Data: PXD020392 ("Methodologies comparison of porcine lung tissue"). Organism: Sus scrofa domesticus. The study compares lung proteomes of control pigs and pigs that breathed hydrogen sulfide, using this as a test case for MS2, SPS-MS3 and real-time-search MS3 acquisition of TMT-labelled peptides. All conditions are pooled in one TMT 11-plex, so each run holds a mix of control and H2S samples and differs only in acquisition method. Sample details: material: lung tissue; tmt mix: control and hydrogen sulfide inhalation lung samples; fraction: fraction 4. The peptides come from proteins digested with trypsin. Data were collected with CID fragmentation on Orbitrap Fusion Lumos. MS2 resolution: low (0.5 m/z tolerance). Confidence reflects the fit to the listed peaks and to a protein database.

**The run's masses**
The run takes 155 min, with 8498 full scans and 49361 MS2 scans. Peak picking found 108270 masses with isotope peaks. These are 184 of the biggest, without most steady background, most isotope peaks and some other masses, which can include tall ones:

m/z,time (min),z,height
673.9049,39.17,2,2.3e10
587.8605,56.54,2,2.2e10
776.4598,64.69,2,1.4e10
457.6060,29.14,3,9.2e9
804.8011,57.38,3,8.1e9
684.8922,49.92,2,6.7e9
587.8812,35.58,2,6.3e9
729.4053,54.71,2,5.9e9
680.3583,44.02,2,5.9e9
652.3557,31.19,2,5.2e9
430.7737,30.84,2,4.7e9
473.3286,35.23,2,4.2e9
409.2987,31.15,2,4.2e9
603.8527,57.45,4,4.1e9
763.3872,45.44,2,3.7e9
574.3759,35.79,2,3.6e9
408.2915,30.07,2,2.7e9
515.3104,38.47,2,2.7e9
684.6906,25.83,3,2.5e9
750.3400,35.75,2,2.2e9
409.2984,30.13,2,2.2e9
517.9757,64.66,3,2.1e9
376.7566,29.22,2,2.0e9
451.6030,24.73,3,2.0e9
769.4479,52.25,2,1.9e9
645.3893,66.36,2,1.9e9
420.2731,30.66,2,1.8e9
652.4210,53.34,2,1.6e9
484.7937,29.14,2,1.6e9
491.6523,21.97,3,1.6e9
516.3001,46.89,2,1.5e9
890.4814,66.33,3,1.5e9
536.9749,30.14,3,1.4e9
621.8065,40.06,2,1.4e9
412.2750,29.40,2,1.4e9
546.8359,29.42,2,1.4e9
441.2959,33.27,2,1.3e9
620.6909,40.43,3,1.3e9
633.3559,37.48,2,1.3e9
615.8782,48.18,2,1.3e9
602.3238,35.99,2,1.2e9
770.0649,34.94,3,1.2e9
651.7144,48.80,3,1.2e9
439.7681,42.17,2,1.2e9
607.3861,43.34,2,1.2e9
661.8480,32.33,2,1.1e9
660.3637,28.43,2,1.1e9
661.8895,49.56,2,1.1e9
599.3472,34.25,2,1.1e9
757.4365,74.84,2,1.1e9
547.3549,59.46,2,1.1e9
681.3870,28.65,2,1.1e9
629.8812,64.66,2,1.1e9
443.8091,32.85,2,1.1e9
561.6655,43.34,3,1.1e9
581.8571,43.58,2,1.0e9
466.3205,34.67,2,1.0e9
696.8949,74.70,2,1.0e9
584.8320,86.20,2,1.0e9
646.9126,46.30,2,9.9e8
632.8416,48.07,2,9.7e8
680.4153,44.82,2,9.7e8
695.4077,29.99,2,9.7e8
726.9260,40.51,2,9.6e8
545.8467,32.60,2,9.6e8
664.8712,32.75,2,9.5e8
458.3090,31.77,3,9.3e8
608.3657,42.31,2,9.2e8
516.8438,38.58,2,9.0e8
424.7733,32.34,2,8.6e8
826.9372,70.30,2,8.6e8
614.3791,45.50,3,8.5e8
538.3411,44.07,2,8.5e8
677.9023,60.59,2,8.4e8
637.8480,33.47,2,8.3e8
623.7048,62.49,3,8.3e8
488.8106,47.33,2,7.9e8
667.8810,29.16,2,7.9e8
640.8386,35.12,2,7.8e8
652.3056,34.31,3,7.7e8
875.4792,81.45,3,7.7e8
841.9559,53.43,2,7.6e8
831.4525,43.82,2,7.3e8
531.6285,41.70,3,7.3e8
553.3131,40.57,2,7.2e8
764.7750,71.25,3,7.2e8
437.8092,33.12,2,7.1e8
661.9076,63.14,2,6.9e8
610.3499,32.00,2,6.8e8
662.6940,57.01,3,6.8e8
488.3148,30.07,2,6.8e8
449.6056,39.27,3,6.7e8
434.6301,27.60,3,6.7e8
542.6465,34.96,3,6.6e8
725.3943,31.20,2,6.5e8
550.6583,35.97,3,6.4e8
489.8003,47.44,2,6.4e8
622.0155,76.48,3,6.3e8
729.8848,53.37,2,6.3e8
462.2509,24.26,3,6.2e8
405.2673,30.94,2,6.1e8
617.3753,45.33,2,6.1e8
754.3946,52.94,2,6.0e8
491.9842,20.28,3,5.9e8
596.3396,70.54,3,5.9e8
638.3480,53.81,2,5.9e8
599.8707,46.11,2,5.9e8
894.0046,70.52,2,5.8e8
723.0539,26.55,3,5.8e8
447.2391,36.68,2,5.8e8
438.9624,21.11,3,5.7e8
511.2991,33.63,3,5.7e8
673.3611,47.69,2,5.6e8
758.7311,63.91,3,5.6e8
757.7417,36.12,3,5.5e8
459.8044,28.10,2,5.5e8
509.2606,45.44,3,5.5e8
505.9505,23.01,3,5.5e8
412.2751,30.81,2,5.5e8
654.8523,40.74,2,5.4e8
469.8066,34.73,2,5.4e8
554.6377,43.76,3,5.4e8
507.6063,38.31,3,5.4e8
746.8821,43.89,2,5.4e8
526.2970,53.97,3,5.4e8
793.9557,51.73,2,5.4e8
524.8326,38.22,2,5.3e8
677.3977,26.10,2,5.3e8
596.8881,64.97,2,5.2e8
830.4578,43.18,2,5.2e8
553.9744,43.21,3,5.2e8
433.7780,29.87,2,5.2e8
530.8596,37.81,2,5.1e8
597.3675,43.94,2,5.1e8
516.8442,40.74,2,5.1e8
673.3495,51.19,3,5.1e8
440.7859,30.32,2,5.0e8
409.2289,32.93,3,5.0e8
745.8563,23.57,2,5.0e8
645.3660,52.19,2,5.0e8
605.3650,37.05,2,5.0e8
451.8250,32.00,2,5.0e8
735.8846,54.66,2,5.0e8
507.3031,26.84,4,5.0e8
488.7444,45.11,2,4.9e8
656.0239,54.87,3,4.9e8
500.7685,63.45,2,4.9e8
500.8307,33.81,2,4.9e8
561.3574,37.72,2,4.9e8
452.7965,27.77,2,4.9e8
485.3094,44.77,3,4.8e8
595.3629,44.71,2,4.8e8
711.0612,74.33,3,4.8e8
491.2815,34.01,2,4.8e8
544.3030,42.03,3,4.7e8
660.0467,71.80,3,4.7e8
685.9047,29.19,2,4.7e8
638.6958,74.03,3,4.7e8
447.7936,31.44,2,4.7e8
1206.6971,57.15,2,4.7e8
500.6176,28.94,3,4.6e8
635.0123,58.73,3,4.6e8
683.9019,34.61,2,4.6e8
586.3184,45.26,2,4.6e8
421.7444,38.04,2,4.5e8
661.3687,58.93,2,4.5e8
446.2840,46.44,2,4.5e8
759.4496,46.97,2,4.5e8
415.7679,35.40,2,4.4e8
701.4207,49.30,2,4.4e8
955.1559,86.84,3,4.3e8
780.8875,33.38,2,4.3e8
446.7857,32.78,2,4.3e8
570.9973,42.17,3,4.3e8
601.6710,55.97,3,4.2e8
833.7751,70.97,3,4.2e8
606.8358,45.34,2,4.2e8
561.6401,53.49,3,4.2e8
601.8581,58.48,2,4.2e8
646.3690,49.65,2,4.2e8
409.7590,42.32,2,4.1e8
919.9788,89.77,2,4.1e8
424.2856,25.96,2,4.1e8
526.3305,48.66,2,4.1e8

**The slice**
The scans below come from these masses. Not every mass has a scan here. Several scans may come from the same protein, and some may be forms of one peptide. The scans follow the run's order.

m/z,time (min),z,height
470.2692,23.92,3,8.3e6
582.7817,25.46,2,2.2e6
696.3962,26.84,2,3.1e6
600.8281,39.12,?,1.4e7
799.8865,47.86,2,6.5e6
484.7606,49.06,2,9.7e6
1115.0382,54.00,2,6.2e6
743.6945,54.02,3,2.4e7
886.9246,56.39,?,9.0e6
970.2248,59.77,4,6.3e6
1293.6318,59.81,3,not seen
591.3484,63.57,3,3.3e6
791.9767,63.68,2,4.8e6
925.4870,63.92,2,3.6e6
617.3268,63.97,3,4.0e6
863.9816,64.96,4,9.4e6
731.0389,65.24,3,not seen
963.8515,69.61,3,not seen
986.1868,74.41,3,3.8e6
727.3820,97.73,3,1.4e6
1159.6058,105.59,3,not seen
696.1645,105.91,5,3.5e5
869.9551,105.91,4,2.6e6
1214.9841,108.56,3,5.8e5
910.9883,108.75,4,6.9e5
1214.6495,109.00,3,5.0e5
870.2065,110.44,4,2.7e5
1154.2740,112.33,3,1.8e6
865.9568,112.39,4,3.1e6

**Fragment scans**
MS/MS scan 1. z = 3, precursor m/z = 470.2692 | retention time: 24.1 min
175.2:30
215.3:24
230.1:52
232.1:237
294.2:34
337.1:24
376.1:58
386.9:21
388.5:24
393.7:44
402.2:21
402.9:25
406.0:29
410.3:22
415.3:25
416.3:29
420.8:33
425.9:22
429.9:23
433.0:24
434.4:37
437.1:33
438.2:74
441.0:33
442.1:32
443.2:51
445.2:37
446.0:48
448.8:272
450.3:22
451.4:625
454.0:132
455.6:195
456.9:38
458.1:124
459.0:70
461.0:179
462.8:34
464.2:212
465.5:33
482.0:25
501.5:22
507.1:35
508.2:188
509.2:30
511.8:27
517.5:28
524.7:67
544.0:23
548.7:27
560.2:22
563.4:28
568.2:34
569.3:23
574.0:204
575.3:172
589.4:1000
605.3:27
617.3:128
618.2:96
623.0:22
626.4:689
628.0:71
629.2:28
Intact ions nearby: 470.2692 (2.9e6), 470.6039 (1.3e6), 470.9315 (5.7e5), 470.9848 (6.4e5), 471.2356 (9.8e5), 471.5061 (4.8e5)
Annotated peaks:
ion	m/z
y2	232.1
y4	508.2
b4++	451.4
b6++	589.4
y4 isotope	509.2
Rank 1: (tmt)-K(tmt)AQDFEGR [0.99]
Protein: Polymeric immunoglobulin receptor (Q9N2H7)

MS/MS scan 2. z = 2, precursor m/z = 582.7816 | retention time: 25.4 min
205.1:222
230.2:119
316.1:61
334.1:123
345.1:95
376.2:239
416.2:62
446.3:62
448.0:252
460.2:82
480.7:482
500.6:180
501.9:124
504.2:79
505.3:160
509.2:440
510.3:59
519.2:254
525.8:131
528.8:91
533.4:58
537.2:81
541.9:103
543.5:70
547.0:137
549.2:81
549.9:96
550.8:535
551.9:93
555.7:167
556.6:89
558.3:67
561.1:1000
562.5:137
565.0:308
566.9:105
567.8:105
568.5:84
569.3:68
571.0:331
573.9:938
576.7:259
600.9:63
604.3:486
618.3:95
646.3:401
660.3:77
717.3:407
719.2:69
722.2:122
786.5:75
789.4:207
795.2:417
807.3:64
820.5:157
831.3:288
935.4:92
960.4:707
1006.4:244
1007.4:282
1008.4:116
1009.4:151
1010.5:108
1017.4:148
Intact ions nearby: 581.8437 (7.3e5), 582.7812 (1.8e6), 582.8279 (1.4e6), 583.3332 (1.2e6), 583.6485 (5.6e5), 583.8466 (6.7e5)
Annotated peaks:
ion	m/z
y2	205.1
y3	334.1
y4	448.0
y6	618.3
b2	460.2
b3	547.0
b4	646.3
b5	717.3
b6	831.3
b7	960.4
b8	1017.4
y3-H2O	316.1
y5 or a3	519.2
parent-H2O++	573.9
Rank 1: (tmt)-TESVANEGE [0.99]
Protein: High mobility group nucleosome-binding domain-containing protein 3 (A0A4X1V0W4)

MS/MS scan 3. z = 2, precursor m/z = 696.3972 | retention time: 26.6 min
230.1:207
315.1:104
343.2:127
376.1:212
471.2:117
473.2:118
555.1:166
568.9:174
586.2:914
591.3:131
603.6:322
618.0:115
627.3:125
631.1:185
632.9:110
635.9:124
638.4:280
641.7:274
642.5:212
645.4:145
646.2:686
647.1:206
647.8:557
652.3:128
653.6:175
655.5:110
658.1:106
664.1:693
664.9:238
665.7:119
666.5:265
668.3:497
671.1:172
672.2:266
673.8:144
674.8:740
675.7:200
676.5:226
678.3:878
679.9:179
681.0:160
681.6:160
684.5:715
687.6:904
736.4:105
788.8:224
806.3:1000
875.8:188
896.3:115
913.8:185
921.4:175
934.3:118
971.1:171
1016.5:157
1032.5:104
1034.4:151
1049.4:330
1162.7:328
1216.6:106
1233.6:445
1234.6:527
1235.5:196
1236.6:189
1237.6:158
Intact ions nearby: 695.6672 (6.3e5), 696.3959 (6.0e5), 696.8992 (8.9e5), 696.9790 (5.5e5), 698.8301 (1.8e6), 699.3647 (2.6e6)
Annotated peaks:
ion	m/z
y1	376.1
y3	591.3
y5	806.3
y6	921.4
y7	1049.4
b1	343.2
b2	471.2
b3	586.2
b7	1016.5
a1	315.1
parent-H2O++	687.6
Rank 1: (tmt)-LQDTNSQK(tmt) [0.99]
Protein: A-kinase anchoring protein 9 (AKAP9, A0A8D1C891)

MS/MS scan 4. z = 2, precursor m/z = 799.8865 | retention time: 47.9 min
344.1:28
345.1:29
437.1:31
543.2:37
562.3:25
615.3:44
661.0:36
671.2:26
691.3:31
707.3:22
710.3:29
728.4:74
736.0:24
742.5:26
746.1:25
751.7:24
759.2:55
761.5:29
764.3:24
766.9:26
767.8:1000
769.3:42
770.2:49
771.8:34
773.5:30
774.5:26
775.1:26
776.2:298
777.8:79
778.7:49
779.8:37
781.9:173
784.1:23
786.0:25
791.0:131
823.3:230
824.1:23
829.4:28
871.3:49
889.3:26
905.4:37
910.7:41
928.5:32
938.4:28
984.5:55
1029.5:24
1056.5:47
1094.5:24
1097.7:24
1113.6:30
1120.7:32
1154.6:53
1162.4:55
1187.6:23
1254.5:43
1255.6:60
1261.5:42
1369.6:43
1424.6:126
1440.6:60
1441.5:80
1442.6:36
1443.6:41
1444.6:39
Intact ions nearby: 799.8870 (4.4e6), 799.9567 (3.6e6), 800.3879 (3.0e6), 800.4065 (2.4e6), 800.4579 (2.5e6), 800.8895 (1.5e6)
Annotated peaks:
ion	m/z
y3	437.1
y6	710.3
y7	823.3
y8	938.4
y10	1094.5
y11	1254.5
b1	345.1
b3	562.3
b5	776.2
b6	889.3
b9	1162.4
b10	1261.5
b11	1424.6
b6-H2O	871.3
parent-H2O++	791.0
Rank 1: (tmt)-DC(cam)GVDLGSEVYR [0.99]
Protein: PDZ and LIM domain protein 4 (PDLIM4, A0A8D1P135)

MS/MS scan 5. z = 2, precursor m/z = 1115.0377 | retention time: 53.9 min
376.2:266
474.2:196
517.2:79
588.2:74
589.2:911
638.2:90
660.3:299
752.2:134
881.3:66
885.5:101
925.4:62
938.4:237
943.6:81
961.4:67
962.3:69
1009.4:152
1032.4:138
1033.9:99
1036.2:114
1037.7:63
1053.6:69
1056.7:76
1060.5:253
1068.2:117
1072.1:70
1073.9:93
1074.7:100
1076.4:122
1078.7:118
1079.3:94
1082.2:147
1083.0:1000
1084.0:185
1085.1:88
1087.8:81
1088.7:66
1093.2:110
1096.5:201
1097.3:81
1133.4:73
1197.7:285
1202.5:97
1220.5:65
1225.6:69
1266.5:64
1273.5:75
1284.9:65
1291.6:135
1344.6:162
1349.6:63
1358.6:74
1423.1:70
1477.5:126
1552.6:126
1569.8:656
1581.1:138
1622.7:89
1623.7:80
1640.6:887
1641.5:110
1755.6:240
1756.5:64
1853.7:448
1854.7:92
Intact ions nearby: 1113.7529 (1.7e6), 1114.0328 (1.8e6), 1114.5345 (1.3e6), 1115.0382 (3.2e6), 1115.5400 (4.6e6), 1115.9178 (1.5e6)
Annotated peaks:
ion	m/z
y1	376.2
y3	638.2
y4	752.2
y5	881.3
y6	938.4
y7	1009.4
y8	1096.5
y9	1197.7
y10	1344.6
y12	1569.8
y13	1640.6
y14	1755.6
b2	474.2
b3	589.2
b4	660.3
b6	885.5
b7	1032.4
b8	1133.4
b9	1220.5
b10	1291.6
b12	1477.5
b15	1853.7
y8-NH3	1079.3
y12-NH3	1552.6
y13-H2O	1622.7
b9-H2O	1202.5
b10-H2O	1273.5
y13 isotope	1641.5
y14 isotope	1756.5
b15 isotope	1854.7
Rank 1: (tmt)-EDDAPQFTSAGENFDK(tmt) [0.99]
Protein: Cytosol aminopeptidase (LAP3, P28839)

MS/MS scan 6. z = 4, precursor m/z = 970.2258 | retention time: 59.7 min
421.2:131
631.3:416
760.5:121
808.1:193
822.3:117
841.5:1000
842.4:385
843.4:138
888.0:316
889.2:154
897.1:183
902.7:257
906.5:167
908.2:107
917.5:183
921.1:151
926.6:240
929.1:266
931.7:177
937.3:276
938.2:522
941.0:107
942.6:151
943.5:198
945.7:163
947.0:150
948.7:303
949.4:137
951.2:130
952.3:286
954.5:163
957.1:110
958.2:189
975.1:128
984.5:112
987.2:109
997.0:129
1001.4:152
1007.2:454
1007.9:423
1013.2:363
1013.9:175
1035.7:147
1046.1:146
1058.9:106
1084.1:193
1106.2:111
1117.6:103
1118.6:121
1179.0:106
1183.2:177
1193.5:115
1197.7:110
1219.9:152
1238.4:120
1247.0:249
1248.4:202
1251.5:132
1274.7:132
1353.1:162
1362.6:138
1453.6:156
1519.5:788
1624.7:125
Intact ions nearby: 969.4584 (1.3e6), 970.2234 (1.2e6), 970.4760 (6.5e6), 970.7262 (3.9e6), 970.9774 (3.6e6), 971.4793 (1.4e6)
Annotated peaks:
ion	m/z
y4	631.3
y6	841.5
y6++	421.2
y7	954.5
y13++	822.3
y15++	937.3
y28+++	1193.5
b12++	888.0
b13++	945.7
b18++	1247.0
b23++	1519.5
b20-H2O++	1353.1
b22-H2O++	1453.6
y25++ or b25++	1624.7
y6 isotope	842.4
Rank 1: (tmt)-AEVTEEVEDGK(tmt)EDDDDEETENSLPIPASK(tmt) [0.90]
Protein: non-specific serine/threonine protein kinase (SLK, A0A4X1TJZ9)

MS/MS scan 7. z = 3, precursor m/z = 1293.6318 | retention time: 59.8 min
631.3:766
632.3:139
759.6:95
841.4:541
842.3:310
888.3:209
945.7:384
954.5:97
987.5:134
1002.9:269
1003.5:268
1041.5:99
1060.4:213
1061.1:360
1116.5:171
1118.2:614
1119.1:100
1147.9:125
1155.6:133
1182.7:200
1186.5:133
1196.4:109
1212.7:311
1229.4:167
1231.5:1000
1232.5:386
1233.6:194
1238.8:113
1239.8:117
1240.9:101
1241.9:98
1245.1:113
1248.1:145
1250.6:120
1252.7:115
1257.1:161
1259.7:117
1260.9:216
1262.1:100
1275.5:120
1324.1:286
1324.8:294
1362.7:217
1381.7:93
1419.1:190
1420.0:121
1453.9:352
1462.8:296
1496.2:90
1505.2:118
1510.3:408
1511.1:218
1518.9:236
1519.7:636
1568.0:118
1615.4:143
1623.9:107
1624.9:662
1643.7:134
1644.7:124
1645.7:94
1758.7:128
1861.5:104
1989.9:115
Annotated peaks:
ion	m/z
y4	631.3
y6	841.4
y7	954.5
y8	1041.5
y9	1155.6
y13	1643.7
y14	1758.7
y20++	1324.1
y21++	1381.7
y23++	1496.2
y25++	1624.9
b6	888.3
b7	987.5
b8	1116.5
b9	1231.5
b13++	945.7
b14++	1002.9
b15++	1060.4
b16++	1118.2
b17++	1182.7
b21++	1419.1
b22++	1462.8
b23++	1518.9
b24++	1568.0
b23-H2O++	1510.3
b25-H2O++	1615.4
y4 isotope	632.3
y6 isotope	842.3
b9 isotope	1232.5
y13 isotope	1644.7
Rank 1: (tmt)-AEVTEEVEDGK(tmt)EDDDDEETENSLPIPASK(tmt) picked at isotope +1 [0.99]
Protein: non-specific serine/threonine protein kinase (SLK, A0A4X1TJZ9)

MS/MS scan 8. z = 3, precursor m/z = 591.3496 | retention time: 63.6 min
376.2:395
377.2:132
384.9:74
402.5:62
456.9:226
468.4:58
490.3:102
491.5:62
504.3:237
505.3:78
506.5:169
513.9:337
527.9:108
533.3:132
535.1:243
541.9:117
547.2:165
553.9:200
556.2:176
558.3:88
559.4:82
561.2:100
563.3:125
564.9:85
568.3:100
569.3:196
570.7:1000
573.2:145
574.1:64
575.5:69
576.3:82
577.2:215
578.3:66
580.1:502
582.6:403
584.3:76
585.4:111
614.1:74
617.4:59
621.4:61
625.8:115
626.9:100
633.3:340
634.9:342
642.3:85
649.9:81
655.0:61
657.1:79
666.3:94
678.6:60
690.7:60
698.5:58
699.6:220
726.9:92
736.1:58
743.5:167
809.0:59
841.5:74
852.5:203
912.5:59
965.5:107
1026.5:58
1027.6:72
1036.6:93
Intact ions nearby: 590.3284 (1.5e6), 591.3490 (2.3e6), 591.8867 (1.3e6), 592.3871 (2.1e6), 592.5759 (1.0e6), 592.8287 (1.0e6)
Annotated peaks:
ion	m/z
y1	376.2
y2	504.3
y3	633.3
b5	841.5
b6	912.5
b6++	456.9
b7	1026.5
b7++	513.9
b8++	570.7
b9++	634.9
y7-NH3	1027.6
parent-H2O+++	585.4
y1 isotope	377.2
y2 isotope	505.3
Rank 1: (tmt)-LQQELANIEQK(tmt) [0.99]
Protein: A-kinase anchoring protein 9 (AKAP9, A0A8D1C891)

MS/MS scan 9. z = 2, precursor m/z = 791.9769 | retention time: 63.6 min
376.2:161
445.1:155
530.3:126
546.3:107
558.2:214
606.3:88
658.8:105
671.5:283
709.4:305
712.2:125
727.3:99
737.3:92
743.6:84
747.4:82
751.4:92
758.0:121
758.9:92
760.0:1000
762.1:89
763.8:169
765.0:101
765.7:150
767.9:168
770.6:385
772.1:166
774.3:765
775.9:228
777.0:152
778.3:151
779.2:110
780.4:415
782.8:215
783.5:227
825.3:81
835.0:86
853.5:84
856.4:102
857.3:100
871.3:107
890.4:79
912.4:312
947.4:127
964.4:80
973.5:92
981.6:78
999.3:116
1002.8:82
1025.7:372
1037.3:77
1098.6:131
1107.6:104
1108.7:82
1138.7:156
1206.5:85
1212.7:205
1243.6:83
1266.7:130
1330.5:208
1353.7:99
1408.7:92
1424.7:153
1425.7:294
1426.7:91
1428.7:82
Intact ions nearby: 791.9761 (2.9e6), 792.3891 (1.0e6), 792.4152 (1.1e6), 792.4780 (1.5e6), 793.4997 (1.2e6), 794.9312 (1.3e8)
Annotated peaks:
ion	m/z
y6	712.2
y7	825.3
y8	912.4
y9	1025.7
y10	1138.7
y11	1266.7
b2	445.1
b3	558.2
b4	671.5
b6	871.3
b8	1098.6
b9	1212.7
b11	1408.7
b6-H2O	853.5
a3	530.3
Rank 1: (tmt)-SQIISLNLNPVR [0.99]
Protein: Polymeric immunoglobulin receptor (Q9N2H7)

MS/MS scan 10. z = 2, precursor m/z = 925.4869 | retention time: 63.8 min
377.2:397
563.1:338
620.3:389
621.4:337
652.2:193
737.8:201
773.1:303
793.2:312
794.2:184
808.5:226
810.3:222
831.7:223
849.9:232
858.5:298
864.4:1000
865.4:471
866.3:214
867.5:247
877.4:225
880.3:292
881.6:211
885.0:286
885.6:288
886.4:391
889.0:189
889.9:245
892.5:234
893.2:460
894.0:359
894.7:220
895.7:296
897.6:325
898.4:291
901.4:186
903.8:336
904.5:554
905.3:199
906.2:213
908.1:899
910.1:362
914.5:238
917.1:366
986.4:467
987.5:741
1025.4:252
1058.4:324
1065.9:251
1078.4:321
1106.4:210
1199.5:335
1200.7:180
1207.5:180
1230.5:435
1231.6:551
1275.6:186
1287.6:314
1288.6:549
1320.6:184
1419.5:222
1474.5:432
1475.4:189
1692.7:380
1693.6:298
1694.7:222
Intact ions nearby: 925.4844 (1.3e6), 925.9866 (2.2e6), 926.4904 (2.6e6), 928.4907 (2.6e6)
Annotated peaks:
ion	m/z
y5	793.2
y6	864.4
y10	1230.5
y11	1287.6
b1	377.2
b2	563.1
b3	620.3
b7	986.4
b12	1474.5
y5 isotope	794.2
y6 isotope	865.4
b12 isotope	1475.4
Rank 1: (tmt)-FWGPGPDAANMTK(tmt) [0.99]
Protein: Cytosol aminopeptidase (LAP3, P28839)

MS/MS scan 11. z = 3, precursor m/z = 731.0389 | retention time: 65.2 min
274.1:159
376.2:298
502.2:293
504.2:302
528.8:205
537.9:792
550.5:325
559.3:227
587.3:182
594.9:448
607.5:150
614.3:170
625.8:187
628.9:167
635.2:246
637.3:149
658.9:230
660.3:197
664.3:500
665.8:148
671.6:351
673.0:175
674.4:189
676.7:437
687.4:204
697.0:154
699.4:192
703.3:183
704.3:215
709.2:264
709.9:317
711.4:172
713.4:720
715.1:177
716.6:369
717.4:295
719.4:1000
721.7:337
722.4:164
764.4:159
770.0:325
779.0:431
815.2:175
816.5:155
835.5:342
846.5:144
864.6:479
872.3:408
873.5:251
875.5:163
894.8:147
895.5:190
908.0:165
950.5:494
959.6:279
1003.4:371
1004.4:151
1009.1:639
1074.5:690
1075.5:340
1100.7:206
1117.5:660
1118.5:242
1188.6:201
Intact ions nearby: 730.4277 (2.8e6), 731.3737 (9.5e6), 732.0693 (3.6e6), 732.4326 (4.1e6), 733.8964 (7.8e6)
Annotated peaks:
ion	m/z
y2	274.1
y4	504.2
y5	635.2
y9	1074.5
y9++	537.9
y10	1188.6
y10++	594.9
y11++	660.3
b4	614.3
b7	872.3
b8	1003.4
b9	1117.5
b9++	559.3
b11++	664.3
b13++	779.0
b15++	894.8
b16++	959.6
b17++	1009.1
b12-H2O++	719.4
b13-H2O++	770.0
b14-H2O++	835.5
b16-H2O++	950.5
b7 isotope	873.5
b8 isotope	1004.4
y9 isotope	1075.5
b9 isotope	1118.5
Rank 1: (tmt)-ALAENSGMNPIQTMTEVR [0.99]
Protein: T-complex protein 1 subunit epsilon (A0A8D1CTH2)

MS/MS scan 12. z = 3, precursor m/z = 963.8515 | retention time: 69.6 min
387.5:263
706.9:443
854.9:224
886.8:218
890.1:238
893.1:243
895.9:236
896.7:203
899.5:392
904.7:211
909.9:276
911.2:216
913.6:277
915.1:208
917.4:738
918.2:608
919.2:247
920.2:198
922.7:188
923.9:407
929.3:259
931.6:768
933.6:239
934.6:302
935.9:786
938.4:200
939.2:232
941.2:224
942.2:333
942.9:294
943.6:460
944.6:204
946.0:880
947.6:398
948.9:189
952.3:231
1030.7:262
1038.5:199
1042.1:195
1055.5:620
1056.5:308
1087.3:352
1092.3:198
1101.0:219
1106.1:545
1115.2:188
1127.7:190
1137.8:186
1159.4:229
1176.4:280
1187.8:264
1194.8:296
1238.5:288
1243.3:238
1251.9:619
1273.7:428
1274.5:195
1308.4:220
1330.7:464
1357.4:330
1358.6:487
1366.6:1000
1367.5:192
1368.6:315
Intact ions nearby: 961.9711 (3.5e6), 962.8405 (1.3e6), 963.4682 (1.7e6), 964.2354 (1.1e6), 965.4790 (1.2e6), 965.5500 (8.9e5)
Annotated peaks:
ion	m/z
y3	387.5
y9	1055.5
y10++	706.9
y14++	942.9
y16++	1087.3
y18++	1187.8
y19++	1238.5
y20++	1273.7
b12++	917.4
b14++	1030.7
b18++	1251.9
b19++	1308.4
y9-NH3	1038.5
y9 isotope	1056.5
Rank 1: (tmt)-LATSIC(cam)ETLEEK(tmt)PEVNNDIVR picked at isotope +1 [0.98]
Protein: Ubiquitin-like modifier-activating enzyme 6 (UBA6, A0A287BRW8)

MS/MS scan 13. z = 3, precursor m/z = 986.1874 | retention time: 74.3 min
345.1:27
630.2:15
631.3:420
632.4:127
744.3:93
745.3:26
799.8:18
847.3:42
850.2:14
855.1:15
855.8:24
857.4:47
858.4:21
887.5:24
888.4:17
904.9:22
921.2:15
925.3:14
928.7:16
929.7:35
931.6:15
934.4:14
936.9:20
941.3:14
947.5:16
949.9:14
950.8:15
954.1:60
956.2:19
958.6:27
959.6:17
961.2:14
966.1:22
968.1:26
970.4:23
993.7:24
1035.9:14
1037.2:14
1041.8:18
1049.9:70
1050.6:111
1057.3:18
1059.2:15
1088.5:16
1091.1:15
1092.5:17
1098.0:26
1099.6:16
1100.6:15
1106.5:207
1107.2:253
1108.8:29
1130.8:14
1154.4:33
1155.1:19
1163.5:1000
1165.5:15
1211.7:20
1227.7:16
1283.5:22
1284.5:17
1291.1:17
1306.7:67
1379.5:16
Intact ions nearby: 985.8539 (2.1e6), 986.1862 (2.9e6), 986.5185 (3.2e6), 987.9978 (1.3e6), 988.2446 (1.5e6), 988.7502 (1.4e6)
Annotated peaks:
ion	m/z
y4	631.3
y5	744.3
y6	857.4
y7	970.4
b1	345.1
b10	1283.5
b19++	1106.5
b20++	1163.5
b15-H2O++	855.8
y4 isotope	632.4
y5 isotope	745.3
y6 isotope	858.4
b10 isotope	1284.5
Rank 1: (tmt)-N(deam)GPGFHNDVDGSSTIQELLIPASK(tmt) picked at isotope +1 [0.50]; or (tmt)-NGPGFHN(deam)DVDGSSTIQELLIPASK(tmt) picked at isotope +1 [0.15]
Protein: Far upstream element binding protein 3 (FUBP3, A0A8D1EQ16), if the peptide is right

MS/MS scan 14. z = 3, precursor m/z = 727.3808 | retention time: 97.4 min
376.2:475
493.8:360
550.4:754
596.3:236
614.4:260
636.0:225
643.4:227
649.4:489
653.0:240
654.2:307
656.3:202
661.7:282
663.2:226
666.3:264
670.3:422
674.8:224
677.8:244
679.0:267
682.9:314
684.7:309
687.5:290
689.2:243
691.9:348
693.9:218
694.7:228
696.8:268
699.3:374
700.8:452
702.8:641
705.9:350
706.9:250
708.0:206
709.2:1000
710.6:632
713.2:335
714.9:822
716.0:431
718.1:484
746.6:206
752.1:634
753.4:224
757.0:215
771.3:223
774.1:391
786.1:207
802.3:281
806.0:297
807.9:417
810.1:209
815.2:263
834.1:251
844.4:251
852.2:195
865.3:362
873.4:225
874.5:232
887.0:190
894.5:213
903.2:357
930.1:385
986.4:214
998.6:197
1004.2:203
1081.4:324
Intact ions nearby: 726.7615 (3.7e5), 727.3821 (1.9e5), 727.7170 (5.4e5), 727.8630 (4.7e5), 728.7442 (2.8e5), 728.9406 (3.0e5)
Annotated peaks:
ion	m/z
y6	752.1
y7	865.3
y9	1081.4
y11++	654.2
b6	873.4
b7	986.4
b8++	550.4
b11++	714.9
b14++	894.5
b15++	930.1
b10-H2O++	649.4
Rank 1: (tmt)-IDLTSNLISEIDEDAFR [0.90]
Protein: LRRNT domain-containing protein (A0A4X1SFV5)

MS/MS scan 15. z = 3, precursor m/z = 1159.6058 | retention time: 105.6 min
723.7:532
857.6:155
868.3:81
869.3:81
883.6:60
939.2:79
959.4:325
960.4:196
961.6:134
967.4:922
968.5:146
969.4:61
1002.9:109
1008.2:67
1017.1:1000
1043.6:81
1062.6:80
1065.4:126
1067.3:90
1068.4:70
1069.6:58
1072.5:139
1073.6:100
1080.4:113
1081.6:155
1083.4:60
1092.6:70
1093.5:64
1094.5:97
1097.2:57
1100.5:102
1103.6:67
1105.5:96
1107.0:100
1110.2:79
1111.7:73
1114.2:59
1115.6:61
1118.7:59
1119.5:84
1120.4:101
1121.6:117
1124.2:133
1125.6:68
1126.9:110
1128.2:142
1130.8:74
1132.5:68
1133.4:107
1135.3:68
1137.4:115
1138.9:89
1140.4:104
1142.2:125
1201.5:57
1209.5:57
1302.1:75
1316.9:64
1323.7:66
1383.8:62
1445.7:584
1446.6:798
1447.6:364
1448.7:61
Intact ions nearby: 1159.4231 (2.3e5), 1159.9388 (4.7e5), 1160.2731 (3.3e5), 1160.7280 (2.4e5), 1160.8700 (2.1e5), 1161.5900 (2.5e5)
Annotated peaks:
ion	m/z
y7	959.4
y8	1072.5
y9	1201.5
y11	1445.7
b6	868.3
b7	967.4
b8	1080.4
b9	1209.5
b10	1323.7
b17++	1065.4
b18++	1138.9
y7 isotope	960.4
b7 isotope	968.5
y8 isotope	1073.6
Rank 1: (tmt)-DNNPVVVLENELM(ox)YGVPFELPAEAQSK(tmt) [0.90]
Protein: Pyruvate dehydrogenase E1 component subunit beta (PDHB, A0A8D1B2N4)

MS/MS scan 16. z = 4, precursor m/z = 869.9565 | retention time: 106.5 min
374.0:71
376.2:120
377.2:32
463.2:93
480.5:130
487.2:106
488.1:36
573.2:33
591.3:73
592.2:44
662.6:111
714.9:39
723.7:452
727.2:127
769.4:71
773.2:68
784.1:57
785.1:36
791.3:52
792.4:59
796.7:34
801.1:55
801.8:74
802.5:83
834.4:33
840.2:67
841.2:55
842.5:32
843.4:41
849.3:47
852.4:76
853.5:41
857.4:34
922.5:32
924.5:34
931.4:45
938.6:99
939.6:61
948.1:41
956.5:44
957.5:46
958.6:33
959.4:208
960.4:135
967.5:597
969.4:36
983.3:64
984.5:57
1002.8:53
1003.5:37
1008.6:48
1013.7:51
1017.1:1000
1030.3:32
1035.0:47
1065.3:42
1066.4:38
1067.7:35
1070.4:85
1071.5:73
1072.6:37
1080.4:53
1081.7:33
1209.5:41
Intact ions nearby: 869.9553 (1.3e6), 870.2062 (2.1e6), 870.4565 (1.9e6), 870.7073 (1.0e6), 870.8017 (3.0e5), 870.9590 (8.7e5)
The same neutral mass as scan 15, in a different charge state. Recurring here: scan 15's b7, b8, b9 and y7.
Annotated peaks:
ion	m/z
y1	376.2
y2	463.2
y3	591.3
y5	791.3
y7	959.4
y7++	480.5
y11++	723.7
y15++	956.5
b5	769.4
b7	967.5
b8	1080.4
b9	1209.5
b11++	727.2
b14++	938.6
y4 or b10++	662.6
y1 isotope	377.2
y7 isotope	960.4
Rank 1: (tmt)-DNNPVVVLENELM(ox)YGVPFELPAEAQSK(tmt) [0.99]
Protein: Pyruvate dehydrogenase E1 component subunit beta (PDHB, A0A8D1B2N4)

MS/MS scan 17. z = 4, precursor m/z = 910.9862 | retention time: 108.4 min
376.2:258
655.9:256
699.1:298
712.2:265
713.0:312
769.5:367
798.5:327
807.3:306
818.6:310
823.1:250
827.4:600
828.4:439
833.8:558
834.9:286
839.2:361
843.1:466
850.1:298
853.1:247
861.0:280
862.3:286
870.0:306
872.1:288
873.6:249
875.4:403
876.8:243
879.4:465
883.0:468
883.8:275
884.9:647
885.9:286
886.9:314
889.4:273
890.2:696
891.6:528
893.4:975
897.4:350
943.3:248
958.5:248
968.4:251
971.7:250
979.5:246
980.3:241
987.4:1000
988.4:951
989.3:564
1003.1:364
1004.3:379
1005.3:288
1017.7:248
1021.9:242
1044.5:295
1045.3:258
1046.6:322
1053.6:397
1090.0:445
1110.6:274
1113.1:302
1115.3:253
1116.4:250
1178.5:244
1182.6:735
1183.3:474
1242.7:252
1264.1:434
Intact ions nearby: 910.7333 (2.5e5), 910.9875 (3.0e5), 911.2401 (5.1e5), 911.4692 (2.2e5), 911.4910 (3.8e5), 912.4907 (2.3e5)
Annotated peaks:
ion	m/z
y8	890.2
y9	987.4
y10	1115.3
b4	699.1
b5	827.4
b8	1110.6
b16++	1004.3
b19++	1182.6
b20++	1264.1
y17-H2O++	979.5
Rank 1: (tmt)-EQVLQPVSAELLELDIQEVYQPGSVLDFPR [0.90]
Protein: Guanine nucleotide-binding protein-like 1 (GNL1, A0A5G2QV73)

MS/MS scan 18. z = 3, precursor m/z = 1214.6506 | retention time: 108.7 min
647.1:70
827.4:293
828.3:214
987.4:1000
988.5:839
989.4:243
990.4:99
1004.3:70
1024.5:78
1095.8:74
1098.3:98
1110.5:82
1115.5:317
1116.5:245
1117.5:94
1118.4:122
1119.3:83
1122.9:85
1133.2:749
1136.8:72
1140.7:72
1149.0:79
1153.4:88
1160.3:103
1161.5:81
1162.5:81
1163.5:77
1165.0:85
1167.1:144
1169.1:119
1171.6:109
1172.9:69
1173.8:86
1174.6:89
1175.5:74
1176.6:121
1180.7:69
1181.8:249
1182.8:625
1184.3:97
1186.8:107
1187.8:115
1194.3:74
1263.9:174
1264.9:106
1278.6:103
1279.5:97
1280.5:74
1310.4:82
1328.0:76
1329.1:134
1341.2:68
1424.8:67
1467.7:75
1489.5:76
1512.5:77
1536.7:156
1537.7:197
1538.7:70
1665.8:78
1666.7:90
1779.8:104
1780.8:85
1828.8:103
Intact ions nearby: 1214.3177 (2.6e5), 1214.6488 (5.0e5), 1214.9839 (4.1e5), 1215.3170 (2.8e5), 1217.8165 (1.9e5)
Annotated peaks:
ion	m/z
y5	647.1
y9	987.4
y10	1115.5
y11	1278.6
b5	827.4
b8	1110.5
b12	1536.7
b13	1665.8
b16++	1004.3
b20++	1263.9
y10 isotope	1116.5
y11 isotope	1279.5
b13 isotope	1666.7
Rank 1: (tmt)-EQVLQPVSAELLELDIQEVYQPGSVLDFPR picked at isotope +1 [0.80]
Protein: Guanine nucleotide-binding protein-like 1 (GNL1, A0A5G2QV73), if the peptide is right

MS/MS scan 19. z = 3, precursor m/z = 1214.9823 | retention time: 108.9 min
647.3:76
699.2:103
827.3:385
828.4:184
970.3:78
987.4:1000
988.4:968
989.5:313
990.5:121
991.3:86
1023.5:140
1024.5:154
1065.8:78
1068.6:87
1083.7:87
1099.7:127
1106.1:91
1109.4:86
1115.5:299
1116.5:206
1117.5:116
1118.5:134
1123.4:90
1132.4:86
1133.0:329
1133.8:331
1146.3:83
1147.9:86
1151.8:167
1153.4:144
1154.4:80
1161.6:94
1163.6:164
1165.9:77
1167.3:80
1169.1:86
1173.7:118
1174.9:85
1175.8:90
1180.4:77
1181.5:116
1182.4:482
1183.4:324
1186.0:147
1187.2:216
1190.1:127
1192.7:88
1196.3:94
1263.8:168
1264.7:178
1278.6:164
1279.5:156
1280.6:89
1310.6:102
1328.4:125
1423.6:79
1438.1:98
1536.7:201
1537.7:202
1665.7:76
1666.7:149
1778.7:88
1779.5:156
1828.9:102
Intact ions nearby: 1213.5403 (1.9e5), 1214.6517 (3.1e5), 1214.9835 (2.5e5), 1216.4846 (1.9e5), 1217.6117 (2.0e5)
Annotated peaks:
ion	m/z
y5	647.3
y9	987.4
y10	1115.5
y11	1278.6
y19++	1109.4
y20++	1165.9
b4	699.2
b5	827.3
b7	1023.5
b10	1310.6
b11	1423.6
b12	1536.7
b13	1665.7
b18++	1133.0
b19++	1182.4
b20++	1263.8
y9-NH3	970.3
b5 isotope	828.4
y10 isotope	1116.5
y11 isotope	1279.5
b12 isotope	1537.7
Rank 1: (tmt)-EQVLQPVSAELLELDIQEVYQPGSVLDFPR picked at isotope +2 [0.85]
Protein: Guanine nucleotide-binding protein-like 1 (GNL1, A0A5G2QV73)

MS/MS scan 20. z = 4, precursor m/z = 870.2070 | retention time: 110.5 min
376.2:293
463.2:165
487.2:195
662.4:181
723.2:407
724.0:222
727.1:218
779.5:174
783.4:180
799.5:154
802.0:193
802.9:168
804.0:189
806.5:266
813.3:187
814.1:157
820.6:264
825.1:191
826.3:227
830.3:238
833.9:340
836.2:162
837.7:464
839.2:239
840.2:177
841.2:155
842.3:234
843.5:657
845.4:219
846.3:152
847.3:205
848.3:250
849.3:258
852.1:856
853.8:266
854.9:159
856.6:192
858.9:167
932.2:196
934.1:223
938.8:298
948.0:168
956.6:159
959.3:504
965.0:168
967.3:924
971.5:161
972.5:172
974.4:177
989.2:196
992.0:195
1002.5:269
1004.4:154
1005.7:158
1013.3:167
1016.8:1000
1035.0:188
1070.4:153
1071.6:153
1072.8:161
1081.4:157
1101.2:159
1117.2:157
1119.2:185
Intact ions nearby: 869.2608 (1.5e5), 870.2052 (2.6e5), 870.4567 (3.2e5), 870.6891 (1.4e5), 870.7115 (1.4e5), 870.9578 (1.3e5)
Annotated peaks:
ion	m/z
y1	376.2
y2	463.2
y7	959.3
y11++	723.2
y15++	956.6
b16++	1016.8
y4 or b10++	662.4
b7 or b15++	967.3
Rank 1: (tmt)-DNNPVVVLENELM(ox)YGVPFELPAEAQSK(tmt) picked at isotope +1 [0.80]
Protein: Pyruvate dehydrogenase E1 component subunit beta (PDHB, A0A8D1B2N4), if the peptide is right

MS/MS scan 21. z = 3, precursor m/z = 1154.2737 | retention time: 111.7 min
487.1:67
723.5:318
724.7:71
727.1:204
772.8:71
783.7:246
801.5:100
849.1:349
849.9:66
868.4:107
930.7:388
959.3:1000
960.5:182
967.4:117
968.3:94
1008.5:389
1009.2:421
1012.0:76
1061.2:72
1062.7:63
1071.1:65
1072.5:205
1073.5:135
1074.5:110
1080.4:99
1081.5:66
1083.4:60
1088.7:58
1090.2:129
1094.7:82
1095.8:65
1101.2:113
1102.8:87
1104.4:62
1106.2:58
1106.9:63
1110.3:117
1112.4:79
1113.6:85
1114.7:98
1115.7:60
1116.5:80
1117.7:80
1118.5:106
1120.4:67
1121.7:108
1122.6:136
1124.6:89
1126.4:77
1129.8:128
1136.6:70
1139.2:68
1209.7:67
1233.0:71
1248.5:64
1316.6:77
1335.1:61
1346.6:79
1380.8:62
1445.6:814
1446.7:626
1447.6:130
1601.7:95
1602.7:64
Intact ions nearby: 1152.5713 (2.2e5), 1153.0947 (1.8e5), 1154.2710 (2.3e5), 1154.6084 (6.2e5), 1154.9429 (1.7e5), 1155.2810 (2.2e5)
Against scan 15, the neutral mass is about 16.00 Da lighter. Shared peaks include that scan's b6, b7, b8, b9, y8 and y11.
Annotated peaks:
ion	m/z
y8	1072.5
y11	1445.6
y11++	723.5
y12++	772.8
y13	1601.7
y13++	801.5
y18++	1126.4
y22++	1346.6
b6	868.4
b7	967.4
b8	1080.4
b9	1209.7
b13++	849.1
b14++	930.7
b16++	1008.5
y18-H2O++	1117.7
b18-H2O++	1121.7
y7 or b15++	959.3
y8 isotope	1073.5
b8 isotope	1081.5
y11 isotope	1446.7
y13 isotope	1602.7
Rank 1: (tmt)-DNNPVVVLENELMYGVPFELPAEAQSK(tmt) [0.90]
Protein: Pyruvate dehydrogenase E1 component subunit beta (PDHB, A0A8D1B2N4)

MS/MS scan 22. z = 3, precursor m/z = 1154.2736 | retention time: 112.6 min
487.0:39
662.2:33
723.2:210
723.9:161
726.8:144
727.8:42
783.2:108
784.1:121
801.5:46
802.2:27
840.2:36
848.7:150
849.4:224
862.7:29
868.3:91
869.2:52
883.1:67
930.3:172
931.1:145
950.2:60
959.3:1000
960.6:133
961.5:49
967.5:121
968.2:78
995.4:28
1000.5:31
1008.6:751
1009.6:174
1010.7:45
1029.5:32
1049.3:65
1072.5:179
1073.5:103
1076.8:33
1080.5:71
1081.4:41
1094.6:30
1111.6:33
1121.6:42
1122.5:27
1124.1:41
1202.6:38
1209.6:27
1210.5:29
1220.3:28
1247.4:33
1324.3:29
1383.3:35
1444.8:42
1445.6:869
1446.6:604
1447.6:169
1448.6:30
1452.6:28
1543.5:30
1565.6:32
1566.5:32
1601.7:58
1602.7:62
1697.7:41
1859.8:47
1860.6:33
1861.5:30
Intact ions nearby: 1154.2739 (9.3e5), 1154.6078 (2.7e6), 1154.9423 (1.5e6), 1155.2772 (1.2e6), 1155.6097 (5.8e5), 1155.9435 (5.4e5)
The same precursor as scan 21. Shared peaks include scan 21's b13++, b14++, b16++, y8, y11, y11++, y13 and y13++.
Annotated peaks:
ion	m/z
y7	959.3
y8	1072.5
y11	1445.6
y11++	723.2
y13	1601.7
y13++	801.5
y14++	883.1
y20++	1247.4
y24++	1444.8
b6	868.3
b7	967.5
b8	1080.5
b9	1209.6
b11	1452.6
b11++	726.8
b12	1565.6
b12++	783.2
b13++	849.4
b14	1859.8
b14++	930.3
b16++	1008.6
b18-H2O++	1121.6
b6 isotope	869.2
y8 isotope	1073.5
b8 isotope	1081.4
y11 isotope	1446.6
b12 isotope	1566.5
y13 isotope	1602.7
b14 isotope	1860.6
Rank 1: (tmt)-DNNPVVVLENELMYGVPFELPAEAQSK(tmt) [0.99]
Protein: Pyruvate dehydrogenase E1 component subunit beta (PDHB, A0A8D1B2N4)

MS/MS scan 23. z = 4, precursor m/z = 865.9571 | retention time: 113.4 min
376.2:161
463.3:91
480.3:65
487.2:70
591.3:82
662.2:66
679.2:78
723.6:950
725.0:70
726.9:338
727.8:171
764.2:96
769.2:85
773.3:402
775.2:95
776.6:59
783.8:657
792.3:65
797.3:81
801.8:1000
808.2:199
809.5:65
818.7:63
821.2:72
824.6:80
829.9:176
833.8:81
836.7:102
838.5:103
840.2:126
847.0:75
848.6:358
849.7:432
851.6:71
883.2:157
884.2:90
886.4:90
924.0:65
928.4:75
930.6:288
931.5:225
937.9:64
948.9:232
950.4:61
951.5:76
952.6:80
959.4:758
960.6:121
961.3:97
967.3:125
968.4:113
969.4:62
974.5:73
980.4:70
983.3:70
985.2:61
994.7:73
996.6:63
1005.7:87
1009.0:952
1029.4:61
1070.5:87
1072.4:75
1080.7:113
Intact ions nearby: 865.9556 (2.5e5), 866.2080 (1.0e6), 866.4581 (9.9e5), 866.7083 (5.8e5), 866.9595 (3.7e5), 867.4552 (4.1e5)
The same neutral mass as scan 21, at another charge, but 2 min later. The peaks in common include that scan's b7, b14++, y11++ and y13++.
Annotated peaks:
ion	m/z
y1	376.2
y2	463.3
y3	591.3
y4	662.2
y7	959.4
y7++	480.3
y11++	723.6
y13++	801.8
y14++	883.2
y15++	948.9
b5	769.2
b7	967.3
b11++	726.9
b13++	848.6
b14++	930.6
y12++ or y5-H2O	773.3
y7 isotope	960.6
Rank 1: (tmt)-DNNPVVVLENELMYGVPFELPAEAQSK(tmt) [0.99]
Protein: Pyruvate dehydrogenase E1 component subunit beta (PDHB, A0A8D1B2N4)

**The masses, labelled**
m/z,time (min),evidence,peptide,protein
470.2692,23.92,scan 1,(tmt)-K(tmt)AQDFEGR,Polymeric immunoglobulin receptor (Q9N2H7)
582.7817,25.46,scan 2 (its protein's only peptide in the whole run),(tmt)-TESVANEGE,High mobility group nucleosome-binding domain-containing protein 3 (A0A4X1V0W4) (rests on one peptide)
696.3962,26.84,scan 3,(tmt)-LQDTNSQK(tmt),AKAP9
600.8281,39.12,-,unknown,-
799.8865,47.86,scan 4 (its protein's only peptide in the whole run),(tmt)-DC(cam)GVDLGSEVYR,PDLIM4 (rests on one peptide)
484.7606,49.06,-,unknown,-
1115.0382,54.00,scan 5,(tmt)-EDDAPQFTSAGENFDK(tmt),LAP3
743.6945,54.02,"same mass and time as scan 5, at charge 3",(tmt)-EDDAPQFTSAGENFDK(tmt),LAP3
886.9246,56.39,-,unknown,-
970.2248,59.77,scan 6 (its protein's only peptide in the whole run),(tmt)-AEVTEEVEDGK(tmt)EDDDDEETENSLPIPASK(tmt),SLK (rests on one peptide)
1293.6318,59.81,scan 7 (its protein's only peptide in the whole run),(tmt)-AEVTEEVEDGK(tmt)EDDDDEETENSLPIPASK(tmt) picked at isotope +1,SLK (rests on one peptide)
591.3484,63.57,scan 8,(tmt)-LQQELANIEQK(tmt),AKAP9
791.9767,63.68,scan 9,(tmt)-SQIISLNLNPVR,Polymeric immunoglobulin receptor (Q9N2H7)
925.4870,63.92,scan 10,(tmt)-FWGPGPDAANMTK(tmt),LAP3
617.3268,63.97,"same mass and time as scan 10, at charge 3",(tmt)-FWGPGPDAANMTK(tmt),LAP3
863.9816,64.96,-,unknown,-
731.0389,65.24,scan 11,(tmt)-ALAENSGMNPIQTMTEVR,T-complex protein 1 subunit epsilon (A0A8D1CTH2)
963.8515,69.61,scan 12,(tmt)-LATSIC(cam)ETLEEK(tmt)PEVNNDIVR picked at isotope +1,UBA6
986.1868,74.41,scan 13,(tmt)-N(deam)GPGFHNDVDGSSTIQELLIPASK(tmt) picked at isotope +1 (uncertain),"FUBP3, if the peptide is right"
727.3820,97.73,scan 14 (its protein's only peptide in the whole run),(tmt)-IDLTSNLISEIDEDAFR,LRRNT domain-containing protein (A0A4X1SFV5) (rests on one peptide)
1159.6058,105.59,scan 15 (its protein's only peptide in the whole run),(tmt)-DNNPVVVLENELM(ox)YGVPFELPAEAQSK(tmt),PDHB (rests on one peptide)
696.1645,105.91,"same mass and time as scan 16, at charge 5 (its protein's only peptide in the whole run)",(tmt)-DNNPVVVLENELM(ox)YGVPFELPAEAQSK(tmt),PDHB (rests on one peptide)
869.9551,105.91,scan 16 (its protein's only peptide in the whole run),(tmt)-DNNPVVVLENELM(ox)YGVPFELPAEAQSK(tmt),PDHB (rests on one peptide)
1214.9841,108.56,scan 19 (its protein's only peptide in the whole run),(tmt)-EQVLQPVSAELLELDIQEVYQPGSVLDFPR picked at isotope +2,GNL1 (rests on one peptide)
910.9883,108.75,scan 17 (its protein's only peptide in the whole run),(tmt)-EQVLQPVSAELLELDIQEVYQPGSVLDFPR,GNL1 (rests on one peptide)
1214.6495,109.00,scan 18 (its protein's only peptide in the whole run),(tmt)-EQVLQPVSAELLELDIQEVYQPGSVLDFPR picked at isotope +1 (uncertain),"GNL1, if the peptide is right (rests on one peptide)"
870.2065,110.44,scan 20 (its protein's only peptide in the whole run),(tmt)-DNNPVVVLENELM(ox)YGVPFELPAEAQSK(tmt) picked at isotope +1 (uncertain),"PDHB, if the peptide is right (rests on one peptide)"
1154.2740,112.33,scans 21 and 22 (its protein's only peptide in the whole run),(tmt)-DNNPVVVLENELMYGVPFELPAEAQSK(tmt),PDHB (rests on one peptide)
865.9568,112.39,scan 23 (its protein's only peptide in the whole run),(tmt)-DNNPVVVLENELMYGVPFELPAEAQSK(tmt),PDHB (rests on one peptide)

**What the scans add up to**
- Scans 1 and 9: 2 peptides of Polymeric immunoglobulin receptor (Q9N2H7). These scans cover residues 285-292 and 519-530 of its 758 residues.
- Scans 3 and 8: 2 peptides of A-kinase anchoring protein 9 (AKAP9, A0A8D1C891). These scans cover residues 500-507 and 2383-2393 of its 3929 residues.
- Scans 5 and 10: 2 peptides of Cytosol aminopeptidase (LAP3, P28839). These scans cover residues 22-34 and 46-61 of its 519 residues.